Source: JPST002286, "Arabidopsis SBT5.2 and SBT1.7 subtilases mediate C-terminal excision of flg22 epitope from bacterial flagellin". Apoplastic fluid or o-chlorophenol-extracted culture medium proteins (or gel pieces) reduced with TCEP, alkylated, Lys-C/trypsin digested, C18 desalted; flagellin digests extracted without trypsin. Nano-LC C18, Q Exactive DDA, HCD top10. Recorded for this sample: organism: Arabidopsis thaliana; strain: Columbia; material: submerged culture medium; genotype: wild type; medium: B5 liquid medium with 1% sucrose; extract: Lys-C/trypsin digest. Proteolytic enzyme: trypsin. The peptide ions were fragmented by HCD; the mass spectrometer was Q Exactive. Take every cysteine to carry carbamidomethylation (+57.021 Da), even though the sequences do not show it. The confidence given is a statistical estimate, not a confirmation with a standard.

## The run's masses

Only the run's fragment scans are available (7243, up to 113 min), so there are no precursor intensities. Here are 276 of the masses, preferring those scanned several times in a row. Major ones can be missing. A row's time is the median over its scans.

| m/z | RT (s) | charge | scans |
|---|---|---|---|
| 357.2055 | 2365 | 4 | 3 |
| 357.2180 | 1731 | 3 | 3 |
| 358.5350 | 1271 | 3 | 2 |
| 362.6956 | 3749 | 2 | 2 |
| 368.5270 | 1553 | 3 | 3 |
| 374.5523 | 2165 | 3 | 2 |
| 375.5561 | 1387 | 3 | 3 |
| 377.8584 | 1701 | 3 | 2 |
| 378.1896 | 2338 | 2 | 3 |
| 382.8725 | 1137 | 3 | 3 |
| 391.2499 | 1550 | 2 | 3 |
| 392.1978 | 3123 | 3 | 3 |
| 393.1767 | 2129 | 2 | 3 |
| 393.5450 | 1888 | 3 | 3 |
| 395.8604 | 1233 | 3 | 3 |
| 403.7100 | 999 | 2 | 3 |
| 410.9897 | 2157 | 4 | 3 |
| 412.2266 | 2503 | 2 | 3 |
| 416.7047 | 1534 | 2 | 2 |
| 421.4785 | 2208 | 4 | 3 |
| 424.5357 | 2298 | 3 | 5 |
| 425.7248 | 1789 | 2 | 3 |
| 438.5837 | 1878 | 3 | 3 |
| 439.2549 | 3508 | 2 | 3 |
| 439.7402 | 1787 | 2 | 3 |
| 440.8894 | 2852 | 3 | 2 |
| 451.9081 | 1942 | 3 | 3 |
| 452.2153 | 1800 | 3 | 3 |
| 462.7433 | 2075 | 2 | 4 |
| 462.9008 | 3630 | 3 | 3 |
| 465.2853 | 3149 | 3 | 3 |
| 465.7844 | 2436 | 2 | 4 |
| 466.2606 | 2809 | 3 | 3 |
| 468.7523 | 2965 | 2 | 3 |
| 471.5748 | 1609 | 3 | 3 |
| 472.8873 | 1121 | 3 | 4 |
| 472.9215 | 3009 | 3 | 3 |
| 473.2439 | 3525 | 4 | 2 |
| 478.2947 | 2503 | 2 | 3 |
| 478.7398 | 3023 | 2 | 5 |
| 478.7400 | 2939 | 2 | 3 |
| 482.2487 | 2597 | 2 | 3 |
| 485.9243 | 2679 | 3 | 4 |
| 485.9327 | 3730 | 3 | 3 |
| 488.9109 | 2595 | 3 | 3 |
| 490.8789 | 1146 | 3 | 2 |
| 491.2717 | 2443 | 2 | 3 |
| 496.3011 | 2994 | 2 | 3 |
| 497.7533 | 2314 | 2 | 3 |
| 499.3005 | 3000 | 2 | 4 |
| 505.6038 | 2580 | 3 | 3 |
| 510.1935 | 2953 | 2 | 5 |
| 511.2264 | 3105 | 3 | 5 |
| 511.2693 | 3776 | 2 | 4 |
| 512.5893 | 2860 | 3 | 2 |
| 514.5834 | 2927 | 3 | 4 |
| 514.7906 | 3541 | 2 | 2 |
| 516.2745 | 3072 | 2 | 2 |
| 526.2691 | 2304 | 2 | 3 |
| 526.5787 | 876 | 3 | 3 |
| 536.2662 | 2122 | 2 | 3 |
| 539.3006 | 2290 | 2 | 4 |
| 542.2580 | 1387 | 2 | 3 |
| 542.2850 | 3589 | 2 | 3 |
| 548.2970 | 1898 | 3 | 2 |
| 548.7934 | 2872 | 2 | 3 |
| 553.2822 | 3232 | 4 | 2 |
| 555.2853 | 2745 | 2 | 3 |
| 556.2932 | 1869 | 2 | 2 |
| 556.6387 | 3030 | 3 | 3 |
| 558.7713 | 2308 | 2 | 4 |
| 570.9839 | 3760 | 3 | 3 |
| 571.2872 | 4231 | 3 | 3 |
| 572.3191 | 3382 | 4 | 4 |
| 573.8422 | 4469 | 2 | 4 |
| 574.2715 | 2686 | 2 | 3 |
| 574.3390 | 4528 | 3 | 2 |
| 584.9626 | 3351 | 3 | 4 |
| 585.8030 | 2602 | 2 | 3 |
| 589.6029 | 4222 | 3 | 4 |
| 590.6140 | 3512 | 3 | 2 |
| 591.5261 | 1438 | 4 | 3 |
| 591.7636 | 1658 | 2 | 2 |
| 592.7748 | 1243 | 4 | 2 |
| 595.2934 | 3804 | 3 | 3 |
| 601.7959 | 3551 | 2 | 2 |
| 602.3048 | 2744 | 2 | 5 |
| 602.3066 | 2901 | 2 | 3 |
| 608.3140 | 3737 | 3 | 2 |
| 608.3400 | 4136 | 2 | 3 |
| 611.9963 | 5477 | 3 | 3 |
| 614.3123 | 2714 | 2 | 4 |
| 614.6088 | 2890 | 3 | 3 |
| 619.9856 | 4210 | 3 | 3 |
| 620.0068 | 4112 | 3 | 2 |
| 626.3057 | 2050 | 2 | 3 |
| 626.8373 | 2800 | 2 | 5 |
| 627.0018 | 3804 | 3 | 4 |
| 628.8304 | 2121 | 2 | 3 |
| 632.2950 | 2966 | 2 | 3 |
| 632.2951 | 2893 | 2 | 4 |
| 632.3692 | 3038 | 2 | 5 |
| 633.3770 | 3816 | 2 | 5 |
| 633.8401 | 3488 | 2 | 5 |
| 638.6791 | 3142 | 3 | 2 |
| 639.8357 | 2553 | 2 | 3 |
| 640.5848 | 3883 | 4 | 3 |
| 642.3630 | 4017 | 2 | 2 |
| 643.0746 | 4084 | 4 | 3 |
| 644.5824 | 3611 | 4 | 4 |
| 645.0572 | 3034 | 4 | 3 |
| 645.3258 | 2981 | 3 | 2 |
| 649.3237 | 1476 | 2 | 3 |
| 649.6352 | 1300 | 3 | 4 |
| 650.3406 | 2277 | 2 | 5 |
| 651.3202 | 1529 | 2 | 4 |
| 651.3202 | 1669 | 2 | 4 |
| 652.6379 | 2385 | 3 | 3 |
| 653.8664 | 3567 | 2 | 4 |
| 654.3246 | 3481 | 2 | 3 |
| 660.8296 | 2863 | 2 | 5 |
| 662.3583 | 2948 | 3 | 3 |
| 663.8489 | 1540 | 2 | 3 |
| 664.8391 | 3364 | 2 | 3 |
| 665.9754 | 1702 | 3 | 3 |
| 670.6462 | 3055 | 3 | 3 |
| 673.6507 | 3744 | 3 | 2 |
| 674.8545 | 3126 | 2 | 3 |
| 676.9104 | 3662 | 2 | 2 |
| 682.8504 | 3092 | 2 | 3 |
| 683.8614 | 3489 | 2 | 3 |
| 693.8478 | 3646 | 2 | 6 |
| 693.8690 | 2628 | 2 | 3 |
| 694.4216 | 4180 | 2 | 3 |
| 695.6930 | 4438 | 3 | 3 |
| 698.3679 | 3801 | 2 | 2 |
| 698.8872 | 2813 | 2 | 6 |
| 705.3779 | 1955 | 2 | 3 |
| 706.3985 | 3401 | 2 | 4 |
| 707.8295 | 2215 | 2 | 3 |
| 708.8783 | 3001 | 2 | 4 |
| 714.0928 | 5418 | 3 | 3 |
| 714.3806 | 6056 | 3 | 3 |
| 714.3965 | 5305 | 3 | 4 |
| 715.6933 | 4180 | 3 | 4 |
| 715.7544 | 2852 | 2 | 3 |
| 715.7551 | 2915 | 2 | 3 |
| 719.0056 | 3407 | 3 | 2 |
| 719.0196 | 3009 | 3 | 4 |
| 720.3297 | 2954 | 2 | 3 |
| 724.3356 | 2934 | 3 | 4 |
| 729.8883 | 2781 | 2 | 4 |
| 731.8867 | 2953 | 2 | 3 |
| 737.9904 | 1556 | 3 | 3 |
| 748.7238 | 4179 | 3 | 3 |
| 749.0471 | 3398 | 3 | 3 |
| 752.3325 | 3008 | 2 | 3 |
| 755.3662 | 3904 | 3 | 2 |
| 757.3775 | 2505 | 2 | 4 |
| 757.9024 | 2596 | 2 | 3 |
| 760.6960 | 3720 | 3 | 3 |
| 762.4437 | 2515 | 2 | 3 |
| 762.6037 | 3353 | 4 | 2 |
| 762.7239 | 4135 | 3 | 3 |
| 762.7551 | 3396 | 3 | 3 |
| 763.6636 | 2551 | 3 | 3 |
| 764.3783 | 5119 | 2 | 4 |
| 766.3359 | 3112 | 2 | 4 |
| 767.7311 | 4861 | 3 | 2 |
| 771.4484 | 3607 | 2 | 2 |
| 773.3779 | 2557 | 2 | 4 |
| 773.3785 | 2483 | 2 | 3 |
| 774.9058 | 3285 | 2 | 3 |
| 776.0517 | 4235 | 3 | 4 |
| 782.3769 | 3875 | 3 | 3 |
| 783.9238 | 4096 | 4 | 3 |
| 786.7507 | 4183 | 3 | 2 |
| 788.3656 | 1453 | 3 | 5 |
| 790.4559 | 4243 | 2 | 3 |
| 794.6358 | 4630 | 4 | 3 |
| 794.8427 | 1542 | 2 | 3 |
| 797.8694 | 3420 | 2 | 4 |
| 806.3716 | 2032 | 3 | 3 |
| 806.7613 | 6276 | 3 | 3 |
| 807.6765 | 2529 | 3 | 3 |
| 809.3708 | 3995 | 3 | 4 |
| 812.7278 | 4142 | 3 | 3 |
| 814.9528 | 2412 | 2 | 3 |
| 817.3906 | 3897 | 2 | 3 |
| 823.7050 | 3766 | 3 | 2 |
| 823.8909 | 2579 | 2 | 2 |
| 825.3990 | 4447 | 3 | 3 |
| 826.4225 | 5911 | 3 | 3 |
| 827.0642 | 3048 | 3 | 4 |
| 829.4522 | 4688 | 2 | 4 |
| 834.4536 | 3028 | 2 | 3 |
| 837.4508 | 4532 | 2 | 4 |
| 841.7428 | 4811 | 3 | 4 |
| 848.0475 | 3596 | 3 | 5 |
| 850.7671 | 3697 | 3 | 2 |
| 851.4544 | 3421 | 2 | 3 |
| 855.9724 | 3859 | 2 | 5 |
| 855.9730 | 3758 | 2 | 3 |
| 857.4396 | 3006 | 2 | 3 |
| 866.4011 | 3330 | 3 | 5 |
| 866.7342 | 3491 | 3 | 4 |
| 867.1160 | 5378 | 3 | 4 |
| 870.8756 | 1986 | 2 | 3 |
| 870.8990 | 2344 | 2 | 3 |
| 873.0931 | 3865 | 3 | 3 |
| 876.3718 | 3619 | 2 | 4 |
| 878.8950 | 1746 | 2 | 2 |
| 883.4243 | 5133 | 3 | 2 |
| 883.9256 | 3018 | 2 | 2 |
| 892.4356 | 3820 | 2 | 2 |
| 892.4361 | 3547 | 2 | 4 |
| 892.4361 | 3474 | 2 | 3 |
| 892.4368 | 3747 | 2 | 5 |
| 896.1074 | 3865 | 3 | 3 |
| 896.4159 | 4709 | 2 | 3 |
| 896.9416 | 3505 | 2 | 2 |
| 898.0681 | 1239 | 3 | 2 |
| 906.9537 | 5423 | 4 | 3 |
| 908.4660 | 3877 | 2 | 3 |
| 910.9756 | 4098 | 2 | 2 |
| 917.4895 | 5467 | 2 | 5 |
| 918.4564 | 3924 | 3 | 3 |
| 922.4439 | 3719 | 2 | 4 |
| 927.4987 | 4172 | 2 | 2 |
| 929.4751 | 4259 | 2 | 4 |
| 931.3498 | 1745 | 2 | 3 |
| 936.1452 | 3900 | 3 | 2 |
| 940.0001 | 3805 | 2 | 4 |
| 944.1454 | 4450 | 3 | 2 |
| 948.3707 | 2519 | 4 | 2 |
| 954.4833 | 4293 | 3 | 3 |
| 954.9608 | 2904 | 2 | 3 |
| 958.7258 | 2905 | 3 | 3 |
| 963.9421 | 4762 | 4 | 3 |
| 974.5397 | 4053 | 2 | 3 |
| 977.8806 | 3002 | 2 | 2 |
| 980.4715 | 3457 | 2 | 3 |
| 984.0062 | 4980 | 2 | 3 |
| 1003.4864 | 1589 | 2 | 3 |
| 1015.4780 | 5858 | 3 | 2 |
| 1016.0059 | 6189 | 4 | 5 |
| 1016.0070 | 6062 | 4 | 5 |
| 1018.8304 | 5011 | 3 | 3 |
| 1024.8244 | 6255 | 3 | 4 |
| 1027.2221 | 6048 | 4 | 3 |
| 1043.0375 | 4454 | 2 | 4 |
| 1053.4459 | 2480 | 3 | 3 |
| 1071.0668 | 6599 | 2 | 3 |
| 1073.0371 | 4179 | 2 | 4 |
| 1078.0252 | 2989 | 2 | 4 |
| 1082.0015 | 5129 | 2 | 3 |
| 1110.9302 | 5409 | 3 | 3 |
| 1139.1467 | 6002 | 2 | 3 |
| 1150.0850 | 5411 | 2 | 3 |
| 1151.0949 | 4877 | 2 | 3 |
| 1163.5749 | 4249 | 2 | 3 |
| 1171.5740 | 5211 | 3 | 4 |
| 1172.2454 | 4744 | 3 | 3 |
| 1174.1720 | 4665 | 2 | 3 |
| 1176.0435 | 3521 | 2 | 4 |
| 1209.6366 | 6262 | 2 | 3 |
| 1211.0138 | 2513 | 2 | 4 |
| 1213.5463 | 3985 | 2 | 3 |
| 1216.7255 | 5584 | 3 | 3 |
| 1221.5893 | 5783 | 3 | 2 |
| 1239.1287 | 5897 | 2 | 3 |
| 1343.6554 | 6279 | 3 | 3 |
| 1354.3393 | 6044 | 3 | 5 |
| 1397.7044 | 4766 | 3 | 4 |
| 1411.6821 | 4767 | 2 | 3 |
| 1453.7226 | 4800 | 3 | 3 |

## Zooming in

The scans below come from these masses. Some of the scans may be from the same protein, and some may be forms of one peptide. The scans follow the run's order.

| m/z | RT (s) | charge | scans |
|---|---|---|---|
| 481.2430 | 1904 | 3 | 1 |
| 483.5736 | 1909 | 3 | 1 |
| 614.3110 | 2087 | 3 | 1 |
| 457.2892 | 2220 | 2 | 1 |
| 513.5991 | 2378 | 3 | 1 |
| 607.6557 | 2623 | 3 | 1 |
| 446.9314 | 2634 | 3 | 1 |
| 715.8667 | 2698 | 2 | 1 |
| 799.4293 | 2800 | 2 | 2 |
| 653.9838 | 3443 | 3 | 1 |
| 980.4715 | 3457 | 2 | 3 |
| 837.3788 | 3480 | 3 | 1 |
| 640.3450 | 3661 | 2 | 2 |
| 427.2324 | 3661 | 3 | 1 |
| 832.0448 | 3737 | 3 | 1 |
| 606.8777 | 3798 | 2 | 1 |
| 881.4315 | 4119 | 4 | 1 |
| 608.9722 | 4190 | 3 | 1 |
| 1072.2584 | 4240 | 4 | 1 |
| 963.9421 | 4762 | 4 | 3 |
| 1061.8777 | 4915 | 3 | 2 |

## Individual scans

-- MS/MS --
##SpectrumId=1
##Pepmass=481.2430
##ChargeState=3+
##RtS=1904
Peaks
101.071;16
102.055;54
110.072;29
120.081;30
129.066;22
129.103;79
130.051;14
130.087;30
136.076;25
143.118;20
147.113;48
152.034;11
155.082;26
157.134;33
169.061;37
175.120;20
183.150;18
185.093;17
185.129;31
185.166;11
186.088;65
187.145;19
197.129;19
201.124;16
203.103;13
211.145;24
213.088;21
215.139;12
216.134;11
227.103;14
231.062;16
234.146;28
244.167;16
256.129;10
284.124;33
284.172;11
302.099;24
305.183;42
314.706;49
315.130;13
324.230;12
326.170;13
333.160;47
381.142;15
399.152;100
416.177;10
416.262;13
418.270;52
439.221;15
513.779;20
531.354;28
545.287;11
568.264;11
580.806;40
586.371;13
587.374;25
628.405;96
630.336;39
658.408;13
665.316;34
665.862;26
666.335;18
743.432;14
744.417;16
Fragment ions: 147.113 [y1] | 234.146 [y2] | 305.183 [y3] | 418.270 [y4] | 531.354 [y5] | 628.405 [y6] | 314.706 [y6^2+] | 743.432 [y7] | 513.779 [y10^2+] | 186.088 [b2] | 315.130 [b3] | 416.177 [b4] | 129.103 [y1-H2O] | 130.087 [y1-NH3] | 216.134 [y2-H2O] | 201.124 [y4-NH3^2+] | 169.061 [b2-NH3] | 399.152 [b4-NH3] | 256.129 [int. TPG] | 284.124 [int. PGE] | 302.099 [int. GED] | 324.230 [int. PLL] | 326.170 [int. DPL] | 101.071 [imm. Q] | 102.055 [imm. E]
What it could be:
  GQETPGEDPLLASK (almost certain, 99%)
From: Beta-D-xylosidase 4 (BXL4, Q9FLG1, Arabidopsis thaliana)

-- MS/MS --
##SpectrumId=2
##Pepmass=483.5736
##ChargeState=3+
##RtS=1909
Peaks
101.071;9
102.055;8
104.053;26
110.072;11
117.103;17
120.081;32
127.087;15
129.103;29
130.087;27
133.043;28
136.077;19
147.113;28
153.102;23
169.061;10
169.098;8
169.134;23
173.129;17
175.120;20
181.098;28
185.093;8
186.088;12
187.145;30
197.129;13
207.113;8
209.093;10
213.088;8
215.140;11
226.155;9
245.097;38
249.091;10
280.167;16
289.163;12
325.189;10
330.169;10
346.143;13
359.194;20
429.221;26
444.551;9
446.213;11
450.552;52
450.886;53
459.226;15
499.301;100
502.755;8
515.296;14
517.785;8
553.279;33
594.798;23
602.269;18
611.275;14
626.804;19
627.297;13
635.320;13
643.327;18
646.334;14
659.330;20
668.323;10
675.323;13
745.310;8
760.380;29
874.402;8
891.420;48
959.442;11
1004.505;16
Fragment ions: 147.113 [y1] | 359.194 [y3] | 515.296 [y4] | 646.334 [y5] | 760.380 [y6] | 891.420 [y7] | 446.213 [y7^2+] | 1004.505 [y8] | 502.755 [y8^2+] | 553.279 [y9^2+] | 626.804 [y10^2+] | 675.323 [y11^2+] | 450.552 [y11^3+] | 197.129 [b2] | 129.103 [y1-H2O] | 130.087 [y1-NH3] | 874.402 [y7-NH3] | 594.798 [y10-CH4SO^2+] | 643.327 [y11-CH4SO^2+] | 280.167 [b3-CH4SO] | 169.134 [a2] | 346.143 [int. PM(+15.99)T] | 459.226 [int. PM(+15.99)TI] | 104.053 [imm. M] | 450.886 [y11^3+ 13C]
What it could be:
  VPM(+15.99)TIMNMRPDK (almost certain, 99%)
From: Beta-D-xylosidase 4 (BXL4, Q9FLG1, Arabidopsis thaliana)

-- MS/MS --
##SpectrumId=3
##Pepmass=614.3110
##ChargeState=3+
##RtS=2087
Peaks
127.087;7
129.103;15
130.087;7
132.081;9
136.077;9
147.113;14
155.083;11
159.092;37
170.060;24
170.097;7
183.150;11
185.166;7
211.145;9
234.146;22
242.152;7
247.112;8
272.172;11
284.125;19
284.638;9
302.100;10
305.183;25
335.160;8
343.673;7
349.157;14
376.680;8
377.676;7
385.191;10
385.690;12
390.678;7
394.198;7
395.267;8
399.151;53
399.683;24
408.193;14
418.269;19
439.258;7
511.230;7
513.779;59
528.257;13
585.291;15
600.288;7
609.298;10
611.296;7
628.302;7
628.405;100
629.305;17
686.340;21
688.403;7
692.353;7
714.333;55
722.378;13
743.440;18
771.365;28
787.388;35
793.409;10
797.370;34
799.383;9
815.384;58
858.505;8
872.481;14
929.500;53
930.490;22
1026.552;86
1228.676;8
Against scan 1, this peptide measures about 399.20 Da heavier. Recurring here: that scan's y1, y2, y3, y4, y6, y7 and y10^2+. Moved by the same mass: that scan's b2 to 585.291 (b5 here), b3 to 714.333 (b6 here), b4 to 815.384 (b7 here).
Fragment ions: 147.113 [y1] | 234.146 [y2] | 305.183 [y3] | 418.269 [y4] | 628.405 [y6] | 743.440 [y7] | 872.481 [y8] | 929.500 [y9] | 1026.552 [y10] | 513.779 [y10^2+] | 585.291 [b5] | 714.333 [b6] | 815.384 [b7] | 408.193 [b7^2+] | 129.103 [y1-H2O] | 130.087 [y1-NH3] | 284.638 [b5-NH3^2+] | 349.157 [b6-NH3^2+] | 797.370 [b7-H2O] | 399.683 [b7-NH3^2+] | 686.340 [a6] | 787.388 [a7] | 127.087 [int. PG-CO] | 155.083 [int. PG] | 183.150 [int. PL-CO] | 211.145 [int. PL] | 284.125 [int. PGE] | 302.100 [int. GED] | 395.267 [int. PLLA] | 399.151 [int. PGED] | 439.258 [int. DPLL] | 159.092 [imm. W]
What it could be:
  WGRGQETPGEDPLLASK (almost certain, 99%)
From: Beta-D-xylosidase 4 (BXL4, Q9FLG1, Arabidopsis thaliana)

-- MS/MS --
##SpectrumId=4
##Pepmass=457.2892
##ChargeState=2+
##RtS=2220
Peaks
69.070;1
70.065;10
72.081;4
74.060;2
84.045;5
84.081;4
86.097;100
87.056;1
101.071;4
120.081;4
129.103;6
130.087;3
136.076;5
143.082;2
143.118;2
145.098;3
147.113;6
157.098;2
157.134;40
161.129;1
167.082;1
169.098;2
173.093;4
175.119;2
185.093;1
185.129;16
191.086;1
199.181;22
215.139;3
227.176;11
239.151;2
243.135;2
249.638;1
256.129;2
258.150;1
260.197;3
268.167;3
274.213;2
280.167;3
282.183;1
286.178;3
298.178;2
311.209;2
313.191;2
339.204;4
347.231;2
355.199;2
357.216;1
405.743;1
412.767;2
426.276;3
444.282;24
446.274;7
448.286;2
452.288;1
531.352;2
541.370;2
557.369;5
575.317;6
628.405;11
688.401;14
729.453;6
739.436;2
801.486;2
Fragment ions: 147.113 [y1] | 260.197 [y2] | 347.231 [y3] | 444.282 [y4] | 557.369 [y5] | 628.405 [y6] | 729.453 [y7] | 185.129 [b2] | 286.178 [b3] | 357.216 [b4] | 129.103 [y1-H2O] | 130.087 [y1-NH3] | 426.276 [y4-H2O] | 412.767 [y8-H2O^2+] | 268.167 [b3-H2O] | 339.204 [b4-H2O] | 452.288 [b5-H2O] | 157.134 [a2] | 448.286 [parent-H2O^2+] | 145.098 [int. TA-CO] | 157.098 [int. PS-CO] | 167.082 [int. PS-H2O] | 173.093 [int. TA] | 185.093 [int. PS] | 215.139 [int. LT] | 280.167 [int. IPS-H2O] | 282.183 [int. AIP] | 298.178 [int. IPS] | 70.065 [imm. P] | 74.060 [imm. T] | 84.081 [imm. K-NH3] | 86.097 [imm. L/I]
What it could be:
  ALTAIPSLK (almost certain, 99%)
From: Leucine-rich repeat protein 1 (LRR1, Q9FPJ5, Arabidopsis thaliana)

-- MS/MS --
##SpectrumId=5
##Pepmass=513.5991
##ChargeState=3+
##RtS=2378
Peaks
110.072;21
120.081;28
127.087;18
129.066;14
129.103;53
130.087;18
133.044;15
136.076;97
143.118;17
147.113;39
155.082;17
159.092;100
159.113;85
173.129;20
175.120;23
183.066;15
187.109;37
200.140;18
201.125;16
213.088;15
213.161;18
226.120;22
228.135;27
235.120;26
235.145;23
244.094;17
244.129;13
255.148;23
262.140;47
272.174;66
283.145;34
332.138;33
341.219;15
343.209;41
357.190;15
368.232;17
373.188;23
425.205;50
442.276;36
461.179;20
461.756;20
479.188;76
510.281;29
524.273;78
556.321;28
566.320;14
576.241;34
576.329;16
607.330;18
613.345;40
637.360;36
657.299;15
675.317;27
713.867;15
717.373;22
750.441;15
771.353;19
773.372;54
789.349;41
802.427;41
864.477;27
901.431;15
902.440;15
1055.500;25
Fragment ions: 147.113 [y1] | 262.140 [y2] | 425.205 [y3] | 524.273 [y4] | 637.360 [y5] | 750.441 [y6] | 864.477 [y7] | 235.120 [b2] | 479.188 [b4] | 576.241 [b5] | 675.317 [b6] | 789.349 [b7] | 902.440 [b8] | 129.103 [y1-H2O] | 130.087 [y1-NH3] | 244.129 [y2-H2O] | 332.138 [b3-H2O] | 461.179 [b4-H2O] | 657.299 [b6-H2O] | 771.353 [b7-H2O] | 341.219 [int. NLI] | 110.072 [imm. H] | 136.076 [imm. Y]
What it could be:
  HPDEPVNLIVYDK (almost certain, 99%)
From: Protein C2-DOMAIN ABA-RELATED 7 (CAR7, Q9SSL1, Arabidopsis thaliana)

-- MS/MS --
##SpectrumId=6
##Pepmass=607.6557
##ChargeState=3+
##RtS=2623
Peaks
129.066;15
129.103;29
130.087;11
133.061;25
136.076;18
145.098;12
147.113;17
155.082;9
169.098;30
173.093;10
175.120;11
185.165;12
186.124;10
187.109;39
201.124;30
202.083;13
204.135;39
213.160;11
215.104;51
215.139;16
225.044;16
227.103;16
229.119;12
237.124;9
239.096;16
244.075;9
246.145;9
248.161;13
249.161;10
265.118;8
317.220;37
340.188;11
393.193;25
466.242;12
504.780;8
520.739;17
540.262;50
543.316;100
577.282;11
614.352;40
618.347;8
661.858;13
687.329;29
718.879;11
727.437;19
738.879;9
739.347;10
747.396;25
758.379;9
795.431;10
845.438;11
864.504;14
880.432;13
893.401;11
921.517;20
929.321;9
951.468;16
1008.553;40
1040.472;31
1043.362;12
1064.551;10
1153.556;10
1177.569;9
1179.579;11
Fragment ions: 147.113 [y1] | 204.135 [y2] | 317.220 [y3] | 543.316 [y5] | 614.352 [y6] | 727.437 [y7] | 864.504 [y8] | 921.517 [y9] | 1008.553 [y10] | 504.780 [y10^2+] | 618.347 [y12^2+] | 661.858 [y13^2+] | 718.879 [y14^2+] | 747.396 [y15^2+] | 215.104 [b2] | 129.103 [y1-H2O] | 130.087 [y1-NH3] | 186.124 [y2-H2O] | 738.879 [y15-NH3^2+] | 187.109 [a2] | 169.098 [int. AP] | 201.124 [int. LS] | 202.083 [int. NS] | 227.103 [int. PE] | 229.119 [int. DL] | 340.188 [int. PEL]
What it could be:
  VDLGNSNLSGHLAPELGK (almost certain, 99%)
From: Leucine-rich repeat protein 1 (LRR1, Q9FPJ5, Arabidopsis thaliana)

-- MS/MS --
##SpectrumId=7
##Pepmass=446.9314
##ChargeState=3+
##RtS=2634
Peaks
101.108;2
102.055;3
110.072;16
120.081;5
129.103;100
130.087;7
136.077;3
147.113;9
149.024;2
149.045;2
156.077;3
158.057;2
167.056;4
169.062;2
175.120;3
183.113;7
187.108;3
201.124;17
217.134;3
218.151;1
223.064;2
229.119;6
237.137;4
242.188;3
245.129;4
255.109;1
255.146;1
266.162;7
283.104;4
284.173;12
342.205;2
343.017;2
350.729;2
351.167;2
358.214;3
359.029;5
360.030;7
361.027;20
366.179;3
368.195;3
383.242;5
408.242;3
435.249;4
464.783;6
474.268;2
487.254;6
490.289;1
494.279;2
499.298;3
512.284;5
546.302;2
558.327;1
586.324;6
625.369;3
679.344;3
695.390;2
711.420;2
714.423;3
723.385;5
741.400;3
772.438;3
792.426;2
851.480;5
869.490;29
Fragment ions: 147.113 [y1] | 284.173 [y2] | 383.242 [y3] | 512.284 [y4] | 625.369 [y5] | 772.438 [y6] | 869.490 [y7] | 435.249 [y7^2+] | 499.298 [y8^2+] | 229.119 [b2] | 342.205 [b3] | 714.423 [b6] | 129.103 [y1-H2O] | 130.087 [y1-NH3] | 266.162 [y2-H2O] | 494.279 [y4-H2O] | 851.480 [y7-H2O] | 490.289 [y8-H2O^2+] | 201.124 [a2] | 358.214 [int. PFL] | 366.179 [int. EVH] | 487.254 [int. PFLE] | 586.324 [int. PFLEV] | 723.385 [int. PFLEVH] | 101.108 [imm. K] | 102.055 [imm. E] | 110.072 [imm. H] | 120.081 [imm. F]
What it could be:
  IDIKPFLEVHK (almost certain, 99%)
From: Protein C2-DOMAIN ABA-RELATED 7 (CAR7, Q9SSL1, Arabidopsis thaliana)

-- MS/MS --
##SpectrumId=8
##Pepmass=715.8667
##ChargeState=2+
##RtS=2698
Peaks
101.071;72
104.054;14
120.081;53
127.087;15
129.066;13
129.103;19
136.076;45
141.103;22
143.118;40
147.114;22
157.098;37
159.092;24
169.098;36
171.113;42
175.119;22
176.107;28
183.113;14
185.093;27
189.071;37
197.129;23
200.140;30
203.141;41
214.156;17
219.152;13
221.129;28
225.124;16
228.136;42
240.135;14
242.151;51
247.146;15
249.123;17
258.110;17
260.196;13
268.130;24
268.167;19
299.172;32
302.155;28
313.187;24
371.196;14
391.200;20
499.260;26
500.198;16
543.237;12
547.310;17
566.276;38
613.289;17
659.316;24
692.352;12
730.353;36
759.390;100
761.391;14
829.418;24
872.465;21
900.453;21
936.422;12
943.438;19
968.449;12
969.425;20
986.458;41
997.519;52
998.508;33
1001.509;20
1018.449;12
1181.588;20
Fragment ions: 147.114 [y1] | 260.196 [y2] | 547.310 [y5] | 759.390 [y7] | 872.465 [y8] | 1001.509 [y9] | 189.071 [b2] | 302.155 [b3] | 129.103 [y1-H2O] | 371.196 [y7-H2O^2+] | 101.071 [imm. Q] | 104.054 [imm. M]
What it could be:
  MGLQELPDGTEIK (almost certain, 99%)
From: Protein C2-DOMAIN ABA-RELATED 7 (CAR7, Q9SSL1, Arabidopsis thaliana)

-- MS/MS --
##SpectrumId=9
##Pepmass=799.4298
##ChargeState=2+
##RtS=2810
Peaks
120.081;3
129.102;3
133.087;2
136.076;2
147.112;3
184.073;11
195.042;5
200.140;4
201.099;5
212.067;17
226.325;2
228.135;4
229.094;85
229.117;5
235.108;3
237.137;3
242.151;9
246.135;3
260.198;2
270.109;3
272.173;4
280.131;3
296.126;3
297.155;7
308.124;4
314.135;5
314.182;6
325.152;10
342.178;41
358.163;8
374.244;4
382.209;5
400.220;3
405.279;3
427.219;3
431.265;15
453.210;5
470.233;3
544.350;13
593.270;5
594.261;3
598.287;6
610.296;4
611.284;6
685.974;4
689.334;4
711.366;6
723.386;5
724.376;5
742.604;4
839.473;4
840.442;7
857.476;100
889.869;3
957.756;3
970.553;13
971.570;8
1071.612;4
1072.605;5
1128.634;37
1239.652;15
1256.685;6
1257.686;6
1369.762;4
Fragment ions: 147.112 [y1] | 260.198 [y2] | 374.244 [y3] | 431.265 [y4] | 544.350 [y5] | 857.476 [y8] | 970.553 [y9] | 1071.612 [y10] | 1128.634 [y11] | 1256.685 [y12] | 1369.762 [y13] | 229.094 [b2] | 342.178 [b3] | 470.233 [b4] | 129.102 [y1-H2O] | 839.473 [y8-H2O] | 840.442 [y8-NH3] | 1239.652 [y12-NH3] | 212.067 [b2-NH3] | 325.152 [b3-NH3] | 453.210 [b4-NH3] | 610.296 [b6-H2O] | 611.284 [b6-NH3] | 723.386 [b7-H2O] | 724.376 [b7-NH3] | 201.099 [a2] | 314.182 [a3] | 200.140 [int. NI-CO] | 228.135 [int. NI] | 242.151 [int. IQ] | 296.126 [int. PSE-H2O] | 314.135 [int. PSE] | 400.220 [int. IQGT] | 427.219 [int. IPSE] | 598.287 [int. PSELGN] | 1257.686 [y12 13C]
What it could be:
  NNIQGTIPSELGNLK (almost certain, 99%)
From: Leucine-rich repeat protein 1 (LRR1, Q9FPJ5, Arabidopsis thaliana)

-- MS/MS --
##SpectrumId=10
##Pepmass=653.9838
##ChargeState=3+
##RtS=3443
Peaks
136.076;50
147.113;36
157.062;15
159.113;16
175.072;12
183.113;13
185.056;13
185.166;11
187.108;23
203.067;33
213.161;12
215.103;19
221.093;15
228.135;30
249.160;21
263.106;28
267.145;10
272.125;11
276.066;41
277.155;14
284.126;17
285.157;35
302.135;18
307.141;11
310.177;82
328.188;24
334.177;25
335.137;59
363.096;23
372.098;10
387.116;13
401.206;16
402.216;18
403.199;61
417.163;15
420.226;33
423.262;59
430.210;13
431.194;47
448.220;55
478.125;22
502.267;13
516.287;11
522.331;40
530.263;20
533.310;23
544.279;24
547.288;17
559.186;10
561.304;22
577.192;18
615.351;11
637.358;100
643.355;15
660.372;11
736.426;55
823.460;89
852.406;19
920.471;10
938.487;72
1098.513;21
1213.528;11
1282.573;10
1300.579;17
Fragment ions: 147.113 [y1] | 310.177 [y2] | 423.262 [y3] | 522.331 [y4] | 637.358 [y5] | 736.426 [y6] | 823.460 [y7] | 938.487 [y8] | 1098.513 [y9] | 1300.579 [y11] | 228.135 [b2] | 285.157 [b3] | 448.220 [b4] | 561.304 [b5] | 660.372 [b6] | 920.471 [y8-H2O] | 1282.573 [y11-H2O] | 267.145 [b3-H2O] | 430.210 [b4-H2O] | 431.194 [b4-NH3] | 544.279 [b5-NH3] | 420.226 [a4] | 533.310 [a5] | 159.113 [int. VS-CO] | 175.072 [int. SD-CO] | 185.056 [int. SD-H2O] | 185.166 [int. IV-CO] | 187.108 [int. VS] | 203.067 [int. SD] | 213.161 [int. IV] | 215.103 [int. VD] | 221.093 [int. GY] | 249.160 [int. YI-CO] | 276.066 [int. DC] | 277.155 [int. YI] | 284.126 [int. VSD-H2O] | 302.135 [int. VSD] | 328.188 [int. DVL] | 334.177 [int. GYI] | 335.137 [int. NGY] | 363.096 [int. SDC] | 401.206 [int. SVDV] | 417.163 [int. DSVD] | 478.125 [int. SDCD] | 136.076 [imm. Y]
What it could be:
  LNGYIVSDCDSVDVLYK (almost certain, 98%)
From: Beta-D-xylosidase 4 (BXL4, Q9FLG1, Arabidopsis thaliana)

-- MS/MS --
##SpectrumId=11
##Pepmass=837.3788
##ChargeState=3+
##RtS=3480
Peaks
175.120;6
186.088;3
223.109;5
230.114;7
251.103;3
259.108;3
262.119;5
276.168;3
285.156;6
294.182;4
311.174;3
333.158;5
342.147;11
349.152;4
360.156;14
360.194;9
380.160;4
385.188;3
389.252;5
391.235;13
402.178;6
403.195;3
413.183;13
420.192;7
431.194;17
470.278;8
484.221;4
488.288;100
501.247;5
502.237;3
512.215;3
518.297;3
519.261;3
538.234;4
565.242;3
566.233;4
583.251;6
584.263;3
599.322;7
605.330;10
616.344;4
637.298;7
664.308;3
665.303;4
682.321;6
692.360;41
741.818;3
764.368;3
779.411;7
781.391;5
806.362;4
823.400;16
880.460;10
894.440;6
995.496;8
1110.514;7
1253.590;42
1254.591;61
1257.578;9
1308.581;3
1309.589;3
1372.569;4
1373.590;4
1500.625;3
Fragment ions: 294.182 [y2] | 391.235 [y3] | 488.288 [y4] | 616.344 [y5] | 779.411 [y6] | 880.460 [y7] | 1110.514 [y9] | 1372.569 [y11] | 1500.625 [y12] | 251.103 [b2] | 512.215 [b4] | 583.251 [b5] | 682.321 [b6] | 781.391 [b7] | 1253.590 [b11] | 470.278 [y4-H2O] | 599.322 [y5-NH3] | 1308.581 [y11-CH4SO] | 741.818 [y12-H2O^2+] | 380.160 [b3-H2O] | 565.242 [b5-H2O] | 664.308 [b6-H2O] | 764.368 [b7-NH3] | 223.109 [a2] | 484.221 [a4] | 186.088 [int. NA] | 230.114 [int. TQ] | 262.119 [int. FN] | 285.156 [int. NAV] | 333.158 [int. FNA] | 349.152 [int. SFN] | 420.192 [int. SFNA] | 1254.591 [b11 13C] | 1309.589 [y11-CH4SO 13C]
What it could be:
  YSFNAVVTQQDM(+15.99)DDTYQPPFK (almost certain, 99%)
From: Beta-D-xylosidase 4 (BXL4, Q9FLG1, Arabidopsis thaliana)

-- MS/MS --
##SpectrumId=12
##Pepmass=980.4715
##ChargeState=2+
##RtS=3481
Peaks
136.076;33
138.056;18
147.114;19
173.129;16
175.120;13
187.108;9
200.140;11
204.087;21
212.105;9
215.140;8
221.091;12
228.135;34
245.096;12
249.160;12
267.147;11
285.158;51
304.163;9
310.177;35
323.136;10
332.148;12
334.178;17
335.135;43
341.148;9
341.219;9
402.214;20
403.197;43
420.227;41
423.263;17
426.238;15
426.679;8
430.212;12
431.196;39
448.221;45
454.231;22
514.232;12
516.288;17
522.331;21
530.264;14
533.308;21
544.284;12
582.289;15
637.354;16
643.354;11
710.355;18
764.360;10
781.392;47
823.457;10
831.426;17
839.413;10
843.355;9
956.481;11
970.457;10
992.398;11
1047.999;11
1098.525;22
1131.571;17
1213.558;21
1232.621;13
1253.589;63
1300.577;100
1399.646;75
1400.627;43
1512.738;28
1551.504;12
The same neutral mass as scan 10, in a different charge state. Recurring here: that scan's y1, y2, y3, y4, y5, y7, y9 and y11.
Fragment ions: 147.114 [y1] | 310.177 [y2] | 423.263 [y3] | 522.331 [y4] | 637.354 [y5] | 823.457 [y7] | 1098.525 [y9] | 1213.558 [y10] | 1300.577 [y11] | 1399.646 [y12] | 1512.738 [y13] | 228.135 [b2] | 285.158 [b3] | 448.221 [b4] | 267.147 [b3-H2O] | 430.212 [b4-H2O] | 431.196 [b4-NH3] | 544.284 [b5-NH3] | 643.354 [b6-NH3] | 200.140 [a2] | 420.227 [a4] | 187.108 [int. VS] | 221.091 [int. GY] | 334.178 [int. GYI] | 335.135 [int. NGY] | 136.076 [imm. Y]
What it could be:
  LNGYIVSDCDSVDVLYK (almost certain, 98%)
From: Beta-D-xylosidase 4 (BXL4, Q9FLG1, Arabidopsis thaliana)

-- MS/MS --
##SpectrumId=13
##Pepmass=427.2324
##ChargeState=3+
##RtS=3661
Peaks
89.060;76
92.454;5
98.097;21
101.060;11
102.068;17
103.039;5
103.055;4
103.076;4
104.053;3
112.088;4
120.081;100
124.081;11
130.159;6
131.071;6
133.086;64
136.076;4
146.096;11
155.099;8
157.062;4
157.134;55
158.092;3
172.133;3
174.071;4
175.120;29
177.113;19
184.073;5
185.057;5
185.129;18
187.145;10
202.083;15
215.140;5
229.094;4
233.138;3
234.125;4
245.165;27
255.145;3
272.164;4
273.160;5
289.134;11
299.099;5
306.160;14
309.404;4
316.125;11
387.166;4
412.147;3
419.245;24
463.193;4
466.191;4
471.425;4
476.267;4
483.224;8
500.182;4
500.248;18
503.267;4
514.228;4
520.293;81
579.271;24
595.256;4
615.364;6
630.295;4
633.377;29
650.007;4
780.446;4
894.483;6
Fragment ions: 175.120 [y1] | 306.160 [y2] | 419.245 [y3] | 520.293 [y4] | 633.377 [y5] | 780.446 [y6] | 894.483 [y7] | 185.129 [b2] | 272.164 [b3] | 500.248 [b5] | 158.092 [y1-NH3] | 289.134 [y2-NH3] | 503.267 [y4-NH3] | 615.364 [y5-H2O] | 483.224 [b5-NH3] | 630.295 [b6-NH3] | 157.134 [a2] | 184.073 [int. SN-H2O] | 187.145 [int. LT-CO] | 202.083 [int. SN] | 215.140 [int. LT] | 229.094 [int. NN] | 316.125 [int. SNN] | 463.193 [int. SNNF] | 104.053 [imm. M] | 112.088 [imm. R-NH3] | 120.081 [imm. F]
What it could be:
  AISNNFLTLMR (almost certain, 99%)
From: Beta-D-xylosidase 4 (BXL4, Q9FLG1, Arabidopsis thaliana)

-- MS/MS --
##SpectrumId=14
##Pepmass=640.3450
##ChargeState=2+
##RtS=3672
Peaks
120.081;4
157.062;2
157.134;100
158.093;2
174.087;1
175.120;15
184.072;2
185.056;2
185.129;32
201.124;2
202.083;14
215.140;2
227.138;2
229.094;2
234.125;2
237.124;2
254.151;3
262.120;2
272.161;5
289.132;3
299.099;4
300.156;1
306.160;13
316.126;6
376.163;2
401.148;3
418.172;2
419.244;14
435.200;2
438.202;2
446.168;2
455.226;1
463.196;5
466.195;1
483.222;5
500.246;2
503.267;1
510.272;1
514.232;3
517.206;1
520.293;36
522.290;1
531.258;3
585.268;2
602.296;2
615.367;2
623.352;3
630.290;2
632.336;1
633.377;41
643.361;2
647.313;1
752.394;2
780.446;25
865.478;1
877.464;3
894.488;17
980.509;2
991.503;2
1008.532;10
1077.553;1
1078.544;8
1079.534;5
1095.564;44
The same neutral mass as scan 13, in a different charge state and at about the same time. Shared peaks include scan 13's b5, y1, y2, y3, y4, y5, y6 and y7.
Fragment ions: 175.120 [y1] | 306.160 [y2] | 419.244 [y3] | 520.293 [y4] | 633.377 [y5] | 780.446 [y6] | 894.488 [y7] | 1008.532 [y8] | 1095.564 [y9] | 185.129 [b2] | 272.161 [b3] | 500.246 [b5] | 647.313 [b6] | 158.093 [y1-NH3] | 289.132 [y2-NH3] | 503.267 [y4-NH3] | 615.367 [y5-H2O] | 877.464 [y7-NH3] | 991.503 [y8-NH3] | 1077.553 [y9-H2O] | 1078.544 [y9-NH3] | 254.151 [b3-H2O] | 483.222 [b5-NH3] | 630.290 [b6-NH3] | 157.134 [a2] | 174.087 [int. SN-CO] | 184.072 [int. SN-H2O] | 201.124 [int. IS] | 202.083 [int. SN] | 215.140 [int. LT] | 229.094 [int. NN] | 234.125 [int. NF-CO] | 262.120 [int. NF] | 316.126 [int. SNN] | 376.163 [int. NNF] | 463.196 [int. SNNF] | 120.081 [imm. F]
What it could be:
  AISNNFLTLMR (almost certain, 99%)
From: Beta-D-xylosidase 4 (BXL4, Q9FLG1, Arabidopsis thaliana)
Further peaks fit a co-eluting peptide: LALDLEIATYR (2+, m/z 639.36): 510.272 [y4] | 623.352 [y5] | 752.394 [y6] | 865.478 [y7] | 980.509 [y8]

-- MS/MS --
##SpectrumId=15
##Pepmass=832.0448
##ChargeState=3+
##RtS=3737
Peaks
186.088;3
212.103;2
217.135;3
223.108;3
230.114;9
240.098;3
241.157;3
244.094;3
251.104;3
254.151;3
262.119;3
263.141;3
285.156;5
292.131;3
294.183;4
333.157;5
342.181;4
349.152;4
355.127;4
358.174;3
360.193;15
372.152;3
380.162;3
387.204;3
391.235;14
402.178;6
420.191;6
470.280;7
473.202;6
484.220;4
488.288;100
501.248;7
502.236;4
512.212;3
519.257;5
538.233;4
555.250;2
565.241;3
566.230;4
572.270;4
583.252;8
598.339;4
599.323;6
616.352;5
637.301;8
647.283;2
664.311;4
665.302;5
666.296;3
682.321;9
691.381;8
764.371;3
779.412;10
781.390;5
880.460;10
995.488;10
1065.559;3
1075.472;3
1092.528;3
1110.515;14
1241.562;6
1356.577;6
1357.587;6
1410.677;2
Relative to scan 11, this peptide measures about 16.00 Da lighter. The peaks in common include that scan's b7, y2, y3, y4, y5, y6, y7 and y9. Shifted by that mass: scan 11's y11 to 1356.577.
Fragment ions: 294.183 [y2] | 391.235 [y3] | 488.288 [y4] | 616.352 [y5] | 779.412 [y6] | 880.460 [y7] | 995.488 [y8] | 1110.515 [y9] | 1241.562 [y10] | 1356.577 [y11] | 251.104 [b2] | 512.212 [b4] | 583.252 [b5] | 682.321 [b6] | 781.390 [b7] | 470.280 [y4-H2O] | 599.323 [y5-NH3] | 380.162 [b3-H2O] | 565.241 [b5-H2O] | 566.230 [b5-NH3] | 664.311 [b6-H2O] | 665.302 [b6-NH3] | 764.371 [b7-NH3] | 223.108 [a2] | 484.220 [a4] | 186.088 [int. NA] | 212.103 [int. TQ-H2O] | 230.114 [int. TQ] | 244.094 [int. QD] | 262.119 [int. FN] | 285.156 [int. NAV] | 292.131 [int. YQ] | 333.157 [int. FNA] | 342.181 [int. PPF] | 349.152 [int. SFN] | 358.174 [int. TQQ] | 372.152 [int. QQD] | 420.191 [int. SFNA] | 473.202 [int. TQQD] | 1357.587 [y11 13C]
What it could be:
  YSFNAVVTQQDMDDTYQPPFK (almost certain, 99%)
From: Beta-D-xylosidase 4 (BXL4, Q9FLG1, Arabidopsis thaliana)

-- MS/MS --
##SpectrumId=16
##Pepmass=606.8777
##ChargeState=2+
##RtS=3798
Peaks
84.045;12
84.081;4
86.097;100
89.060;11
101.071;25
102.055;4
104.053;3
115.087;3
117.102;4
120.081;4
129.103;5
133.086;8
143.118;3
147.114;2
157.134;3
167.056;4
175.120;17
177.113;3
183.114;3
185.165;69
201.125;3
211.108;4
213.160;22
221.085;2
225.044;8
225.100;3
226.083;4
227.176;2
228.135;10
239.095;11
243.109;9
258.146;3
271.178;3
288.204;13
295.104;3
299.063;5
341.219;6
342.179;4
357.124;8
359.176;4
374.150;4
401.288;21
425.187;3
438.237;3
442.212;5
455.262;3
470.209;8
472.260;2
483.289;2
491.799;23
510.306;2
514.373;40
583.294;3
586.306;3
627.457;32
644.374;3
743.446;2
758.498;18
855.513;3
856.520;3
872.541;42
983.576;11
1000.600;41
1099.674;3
Fragment ions: 175.120 [y1] | 288.204 [y2] | 401.288 [y3] | 514.373 [y4] | 627.457 [y5] | 758.498 [y6] | 872.541 [y7] | 1000.600 [y8] | 1099.674 [y9] | 213.160 [b2] | 341.219 [b3] | 455.262 [b4] | 586.306 [b5] | 271.178 [y2-NH3] | 855.513 [y7-NH3] | 983.576 [y8-NH3] | 438.237 [b4-NH3] | 185.165 [a2] | 227.176 [int. IL] | 228.135 [int. VQ] | 243.109 [int. QN] | 342.179 [int. VQN] | 359.176 [int. NMI] | 374.150 [int. QNM] | 472.260 [int. NMIL] | 84.045 [imm. Q-NH3] | 86.097 [imm. L/I] | 101.071 [imm. Q] | 104.053 [imm. M] | 856.520 [y7-NH3 13C]
What it could be:
  IVQNMILLLR (almost certain, 99%)
From: Protein C2-DOMAIN ABA-RELATED 7 (CAR7, Q9SSL1, Arabidopsis thaliana)

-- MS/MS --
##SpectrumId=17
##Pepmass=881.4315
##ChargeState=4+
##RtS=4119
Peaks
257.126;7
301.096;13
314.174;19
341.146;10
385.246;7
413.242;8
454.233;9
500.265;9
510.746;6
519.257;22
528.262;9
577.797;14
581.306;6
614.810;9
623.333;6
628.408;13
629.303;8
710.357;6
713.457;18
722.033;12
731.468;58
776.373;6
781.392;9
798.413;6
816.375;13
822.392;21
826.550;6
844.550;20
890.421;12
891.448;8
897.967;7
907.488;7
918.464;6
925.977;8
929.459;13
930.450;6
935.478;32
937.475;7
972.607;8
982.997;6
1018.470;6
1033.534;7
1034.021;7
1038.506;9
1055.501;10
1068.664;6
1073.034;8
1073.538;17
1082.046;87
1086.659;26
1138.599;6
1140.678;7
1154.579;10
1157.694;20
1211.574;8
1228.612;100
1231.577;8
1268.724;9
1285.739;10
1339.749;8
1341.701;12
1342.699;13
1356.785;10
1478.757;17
Fragment ions: 629.303 [y5] | 776.373 [y6] | 890.421 [y7] | 1018.470 [y8] | 1228.612 [y10] | 614.810 [y10^2+] | 1341.701 [y11] | 1478.757 [y12] | 925.977 [y16^2+] | 982.997 [y17^2+] | 1033.534 [y18^2+] | 1082.046 [y19^2+] | 1138.599 [y20^2+] | 314.174 [b3] | 413.242 [b4] | 500.265 [b5] | 816.375 [b8] | 929.459 [b9] | 1211.574 [y10-NH3] | 1073.034 [y19-H2O^2+] | 1073.538 [y19-NH3^2+] | 385.246 [a4] | 1342.699 [y11 13C]
What it could be:
  VVDVSSNDLCGTIPTNGPFAHIPLQNFENNPR (almost certain, 99%)
From: Leucine-rich repeat protein 1 (LRR1, Q9FPJ5, Arabidopsis thaliana)

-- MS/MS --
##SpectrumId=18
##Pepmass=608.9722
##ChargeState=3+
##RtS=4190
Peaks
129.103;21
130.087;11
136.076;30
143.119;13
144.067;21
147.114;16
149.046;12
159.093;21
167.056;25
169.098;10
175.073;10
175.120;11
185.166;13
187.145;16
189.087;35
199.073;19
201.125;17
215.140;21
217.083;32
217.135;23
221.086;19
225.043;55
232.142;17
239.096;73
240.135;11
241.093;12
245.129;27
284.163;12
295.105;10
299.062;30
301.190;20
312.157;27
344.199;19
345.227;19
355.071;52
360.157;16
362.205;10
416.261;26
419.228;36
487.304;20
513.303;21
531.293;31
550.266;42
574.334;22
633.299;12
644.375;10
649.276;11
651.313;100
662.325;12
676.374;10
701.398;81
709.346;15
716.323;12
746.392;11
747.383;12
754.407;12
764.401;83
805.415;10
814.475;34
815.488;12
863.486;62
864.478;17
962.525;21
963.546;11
Fragment ions: 147.114 [y1] | 362.205 [y3] | 419.228 [y4] | 550.266 [y5] | 651.313 [y6] | 764.401 [y7] | 962.525 [y9] | 217.083 [b2] | 716.323 [b7] | 129.103 [y1-H2O] | 130.087 [y1-NH3] | 344.199 [y3-H2O] | 633.299 [y6-H2O] | 746.392 [y7-H2O] | 747.383 [y7-NH3] | 199.073 [b2-H2O] | 312.157 [b3-H2O] | 189.087 [a2] | 360.157 [int. DPF]
What it could be:
  DTLSSDPFVVITMGSQK (almost certain, 99%)
From: Protein C2-DOMAIN ABA-RELATED 7 (CAR7, Q9SSL1, Arabidopsis thaliana)

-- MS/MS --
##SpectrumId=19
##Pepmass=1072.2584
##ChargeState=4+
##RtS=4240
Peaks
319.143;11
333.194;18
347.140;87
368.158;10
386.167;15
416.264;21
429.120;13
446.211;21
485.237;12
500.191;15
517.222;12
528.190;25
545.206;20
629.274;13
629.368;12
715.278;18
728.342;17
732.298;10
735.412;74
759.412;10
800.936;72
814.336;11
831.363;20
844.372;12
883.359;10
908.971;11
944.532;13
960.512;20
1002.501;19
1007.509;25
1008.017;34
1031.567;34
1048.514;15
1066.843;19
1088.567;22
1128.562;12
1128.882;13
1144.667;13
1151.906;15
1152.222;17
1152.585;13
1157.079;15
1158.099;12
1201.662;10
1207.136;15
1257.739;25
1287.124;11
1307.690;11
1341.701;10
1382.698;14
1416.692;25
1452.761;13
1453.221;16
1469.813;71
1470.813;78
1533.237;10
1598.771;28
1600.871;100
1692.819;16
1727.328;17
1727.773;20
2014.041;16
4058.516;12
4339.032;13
Fragment ions: 333.194 [y2] | 944.532 [y8] | 1031.567 [y9] | 1144.667 [y10] | 1257.739 [y11] | 629.368 [y11^2+] | 1469.813 [y13] | 735.412 [y13^2+] | 2014.041 [y18] | 1007.509 [y18^2+] | 1207.136 [y22^2+] | 1453.221 [y26^2+] | 1533.237 [y27^2+] | 1598.771 [y28^2+] | 1727.328 [y31^2+] | 1151.906 [y31^3+] | 347.140 [b3] | 446.211 [b4] | 732.298 [b7] | 831.363 [b8] | 1452.761 [y13-NH3] | 715.278 [b7-NH3] | 814.336 [b8-NH3] | 319.143 [a3] | 386.167 [int. VDGN] | 545.206 [int. PTCAD] | 1008.017 [y18^2+ 13C] | 1470.813 [y13 13C]
What it could be:
  SCVVDGNVASVMCSYNQVN(+0.98)GKPTCADPDLLSGVIRGEWK at M+2 (about even, 55%)
  SCVVDGNVASVMCSYN(+0.98)QVNGKPTCADPDLLSGVIRGEWK at M+2 (less likely, 30%)
  SCVVDGNVASVMCSYNQ(+0.98)VNGKPTCADPDLLSGVIRGEWK at M+2 (less likely, 5%)
From: Beta-D-xylosidase 4 (BXL4, Q9FLG1, Arabidopsis thaliana)

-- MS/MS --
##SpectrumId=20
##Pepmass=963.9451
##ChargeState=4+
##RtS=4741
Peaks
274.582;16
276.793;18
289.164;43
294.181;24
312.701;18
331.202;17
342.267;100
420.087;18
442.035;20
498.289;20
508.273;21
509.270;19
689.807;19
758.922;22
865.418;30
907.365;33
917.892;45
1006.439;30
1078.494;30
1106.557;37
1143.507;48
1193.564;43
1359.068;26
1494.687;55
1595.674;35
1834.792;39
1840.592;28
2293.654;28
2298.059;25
Fragment ions: 289.164 [y2] | 907.365 [y7] | 1006.439 [y8] | 1143.507 [y9] | 1834.792 [y14] | 917.892 [y14^2+] | 865.418 [b8] | 1106.557 [b10] | 1193.564 [b11] | 1494.687 [b13]
What it could be:
  SLTDPDHVLQSWDPTLVNPCTWFHVTCNQDNR (highly likely, 90%)
From: Leucine-rich repeat protein 1 (LRR1, Q9FPJ5, Arabidopsis thaliana)

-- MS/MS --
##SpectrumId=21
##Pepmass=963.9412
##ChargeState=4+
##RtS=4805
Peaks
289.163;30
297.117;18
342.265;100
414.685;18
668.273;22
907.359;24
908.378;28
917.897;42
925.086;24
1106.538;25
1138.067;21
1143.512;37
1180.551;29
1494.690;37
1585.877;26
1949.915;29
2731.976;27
The same precursor as scan 20. The peaks in common include scan 20's b10, b13, y2, y7, y9 and y14^2+.
Fragment ions: 289.163 [y2] | 907.359 [y7] | 1143.512 [y9] | 917.897 [y14^2+] | 1106.538 [b10] | 1494.690 [b13] | 1180.551 [b21-NH3^2+]
What it could be:
  SLTDPDHVLQSWDPTLVNPCTWFHVTCNQDNR (about even, 60%)
From: Leucine-rich repeat protein 1 (LRR1, Q9FPJ5, Arabidopsis thaliana), if the peptide is right

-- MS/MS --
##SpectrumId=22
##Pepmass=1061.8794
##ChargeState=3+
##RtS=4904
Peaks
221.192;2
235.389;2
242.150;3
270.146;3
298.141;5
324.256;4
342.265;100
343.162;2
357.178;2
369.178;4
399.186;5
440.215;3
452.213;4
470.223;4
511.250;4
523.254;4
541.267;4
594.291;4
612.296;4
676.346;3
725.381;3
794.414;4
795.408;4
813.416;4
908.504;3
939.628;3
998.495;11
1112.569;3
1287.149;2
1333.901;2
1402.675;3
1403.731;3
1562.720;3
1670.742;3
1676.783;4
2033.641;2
Fragment ions: 676.346 [y6] | 813.416 [y7] | 998.495 [y9] | 1402.675 [y13] | 1562.720 [y14] | 1676.783 [y15] | 270.146 [b3] | 399.186 [b4] | 470.223 [b5] | 541.267 [b6] | 612.296 [b7] | 725.381 [b8] | 795.408 [y7-H2O] | 452.213 [b5-H2O] | 523.254 [b6-H2O] | 594.291 [b7-H2O] | 794.414 [b9-H2O] | 242.150 [a3] | 298.141 [int. PAE] | 343.162 [int. DLN] | 357.178 [int. AGLD] | 369.178 [int. PAEA] | 440.215 [int. PAEAA] | 511.250 [int. PAEAAA]
What it could be:
  TPAEAAAISILAGLDLNCGSFLGQHTEEAVK (highly likely, 90%)
From: Beta-D-xylosidase 4 (BXL4, Q9FLG1, Arabidopsis thaliana)

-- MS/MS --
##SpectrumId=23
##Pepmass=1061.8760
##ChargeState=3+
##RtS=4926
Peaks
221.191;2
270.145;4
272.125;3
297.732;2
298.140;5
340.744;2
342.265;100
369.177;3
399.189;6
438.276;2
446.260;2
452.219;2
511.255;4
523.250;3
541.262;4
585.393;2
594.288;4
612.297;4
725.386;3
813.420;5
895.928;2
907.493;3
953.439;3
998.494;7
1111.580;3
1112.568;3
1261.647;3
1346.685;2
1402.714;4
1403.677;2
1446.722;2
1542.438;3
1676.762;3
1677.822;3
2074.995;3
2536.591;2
The same precursor as scan 22 and at about the same time. The peaks in common include scan 22's b3, b4, b6, b7, b8, y7, y9 and y15.
Fragment ions: 446.260 [y4] | 813.420 [y7] | 998.494 [y9] | 1111.580 [y10] | 1402.714 [y13] | 1676.762 [y15] | 2074.995 [y19] | 270.145 [b3] | 399.189 [b4] | 541.262 [b6] | 612.297 [b7] | 725.386 [b8] | 452.219 [b5-H2O] | 523.250 [b6-H2O] | 594.288 [b7-H2O] | 907.493 [b10-H2O] | 272.125 [int. AEA] | 298.140 [int. PAE] | 369.177 [int. PAEA] | 511.255 [int. PAEAAA]
What it could be:
  TPAEAAAISILAGLDLNCGSFLGQHTEEAVK (highly likely, 90%)
From: Beta-D-xylosidase 4 (BXL4, Q9FLG1, Arabidopsis thaliana)

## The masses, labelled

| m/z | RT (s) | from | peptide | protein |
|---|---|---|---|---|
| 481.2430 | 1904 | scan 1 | GQETPGEDPLLASK | BXL4 |
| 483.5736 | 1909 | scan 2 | VPM(+15.99)TIMNMRPDK | BXL4 |
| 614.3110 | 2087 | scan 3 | WGRGQETPGEDPLLASK | BXL4 |
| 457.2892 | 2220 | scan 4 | ALTAIPSLK | LRR1 |
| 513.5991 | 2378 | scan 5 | HPDEPVNLIVYDK | CAR7 |
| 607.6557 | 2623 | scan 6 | VDLGNSNLSGHLAPELGK | LRR1 |
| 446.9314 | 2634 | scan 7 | IDIKPFLEVHK | CAR7 |
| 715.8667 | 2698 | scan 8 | MGLQELPDGTEIK | CAR7 |
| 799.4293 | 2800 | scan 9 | NNIQGTIPSELGNLK | LRR1 |
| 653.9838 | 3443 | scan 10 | LNGYIVSDCDSVDVLYK | BXL4 |
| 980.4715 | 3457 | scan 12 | LNGYIVSDCDSVDVLYK | BXL4 |
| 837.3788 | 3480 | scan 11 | YSFNAVVTQQDM(+15.99)DDTYQPPFK | BXL4 |
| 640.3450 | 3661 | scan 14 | AISNNFLTLMR | BXL4 |
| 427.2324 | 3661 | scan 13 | AISNNFLTLMR | BXL4 |
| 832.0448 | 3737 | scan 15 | YSFNAVVTQQDMDDTYQPPFK | BXL4 |
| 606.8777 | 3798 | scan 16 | IVQNMILLLR | CAR7 |
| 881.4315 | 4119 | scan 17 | VVDVSSNDLCGTIPTNGPFAHIPLQNFENNPR | LRR1 |
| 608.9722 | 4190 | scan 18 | DTLSSDPFVVITMGSQK | CAR7 |
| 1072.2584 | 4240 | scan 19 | SCVVDGNVASVMCSYNQVN(+0.98)GKPTCADPDLLSGVIRGEWK at M+2 (uncertain) | BXL4 |
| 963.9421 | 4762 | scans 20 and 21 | SLTDPDHVLQSWDPTLVNPCTWFHVTCNQDNR | LRR1 |
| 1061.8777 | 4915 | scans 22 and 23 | TPAEAAAISILAGLDLNCGSFLGQHTEEAVK | BXL4 |

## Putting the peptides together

- Scans 1, 2, 3, 10, 11, 12, 13, 14, 15, 19, 22 and 23: 8 peptides of Beta-D-xylosidase 4 (BXL4, Q9FLG1, Arabidopsis thaliana). These scans cover residues 182-198, 241-317, 324-354, 366-376 and 605-616 of its 784 residues.
- Scans 4, 6, 9, 17 and 20: 5 peptides of Leucine-rich repeat protein 1 (LRR1, Q9FPJ5, Arabidopsis thaliana). These scans cover residues 40-71, 75-92, 104-118 and 161-201 of its 218 residues. Scan 21 may belong here too.
- Scans 5, 7, 8, 16 and 18: 5 peptides of Protein C2-DOMAIN ABA-RELATED 7 (CAR7, Q9SSL1, Arabidopsis thaliana). These scans cover residues 22-38, 62-74, 88-111 and 134-143 of its 165 residues.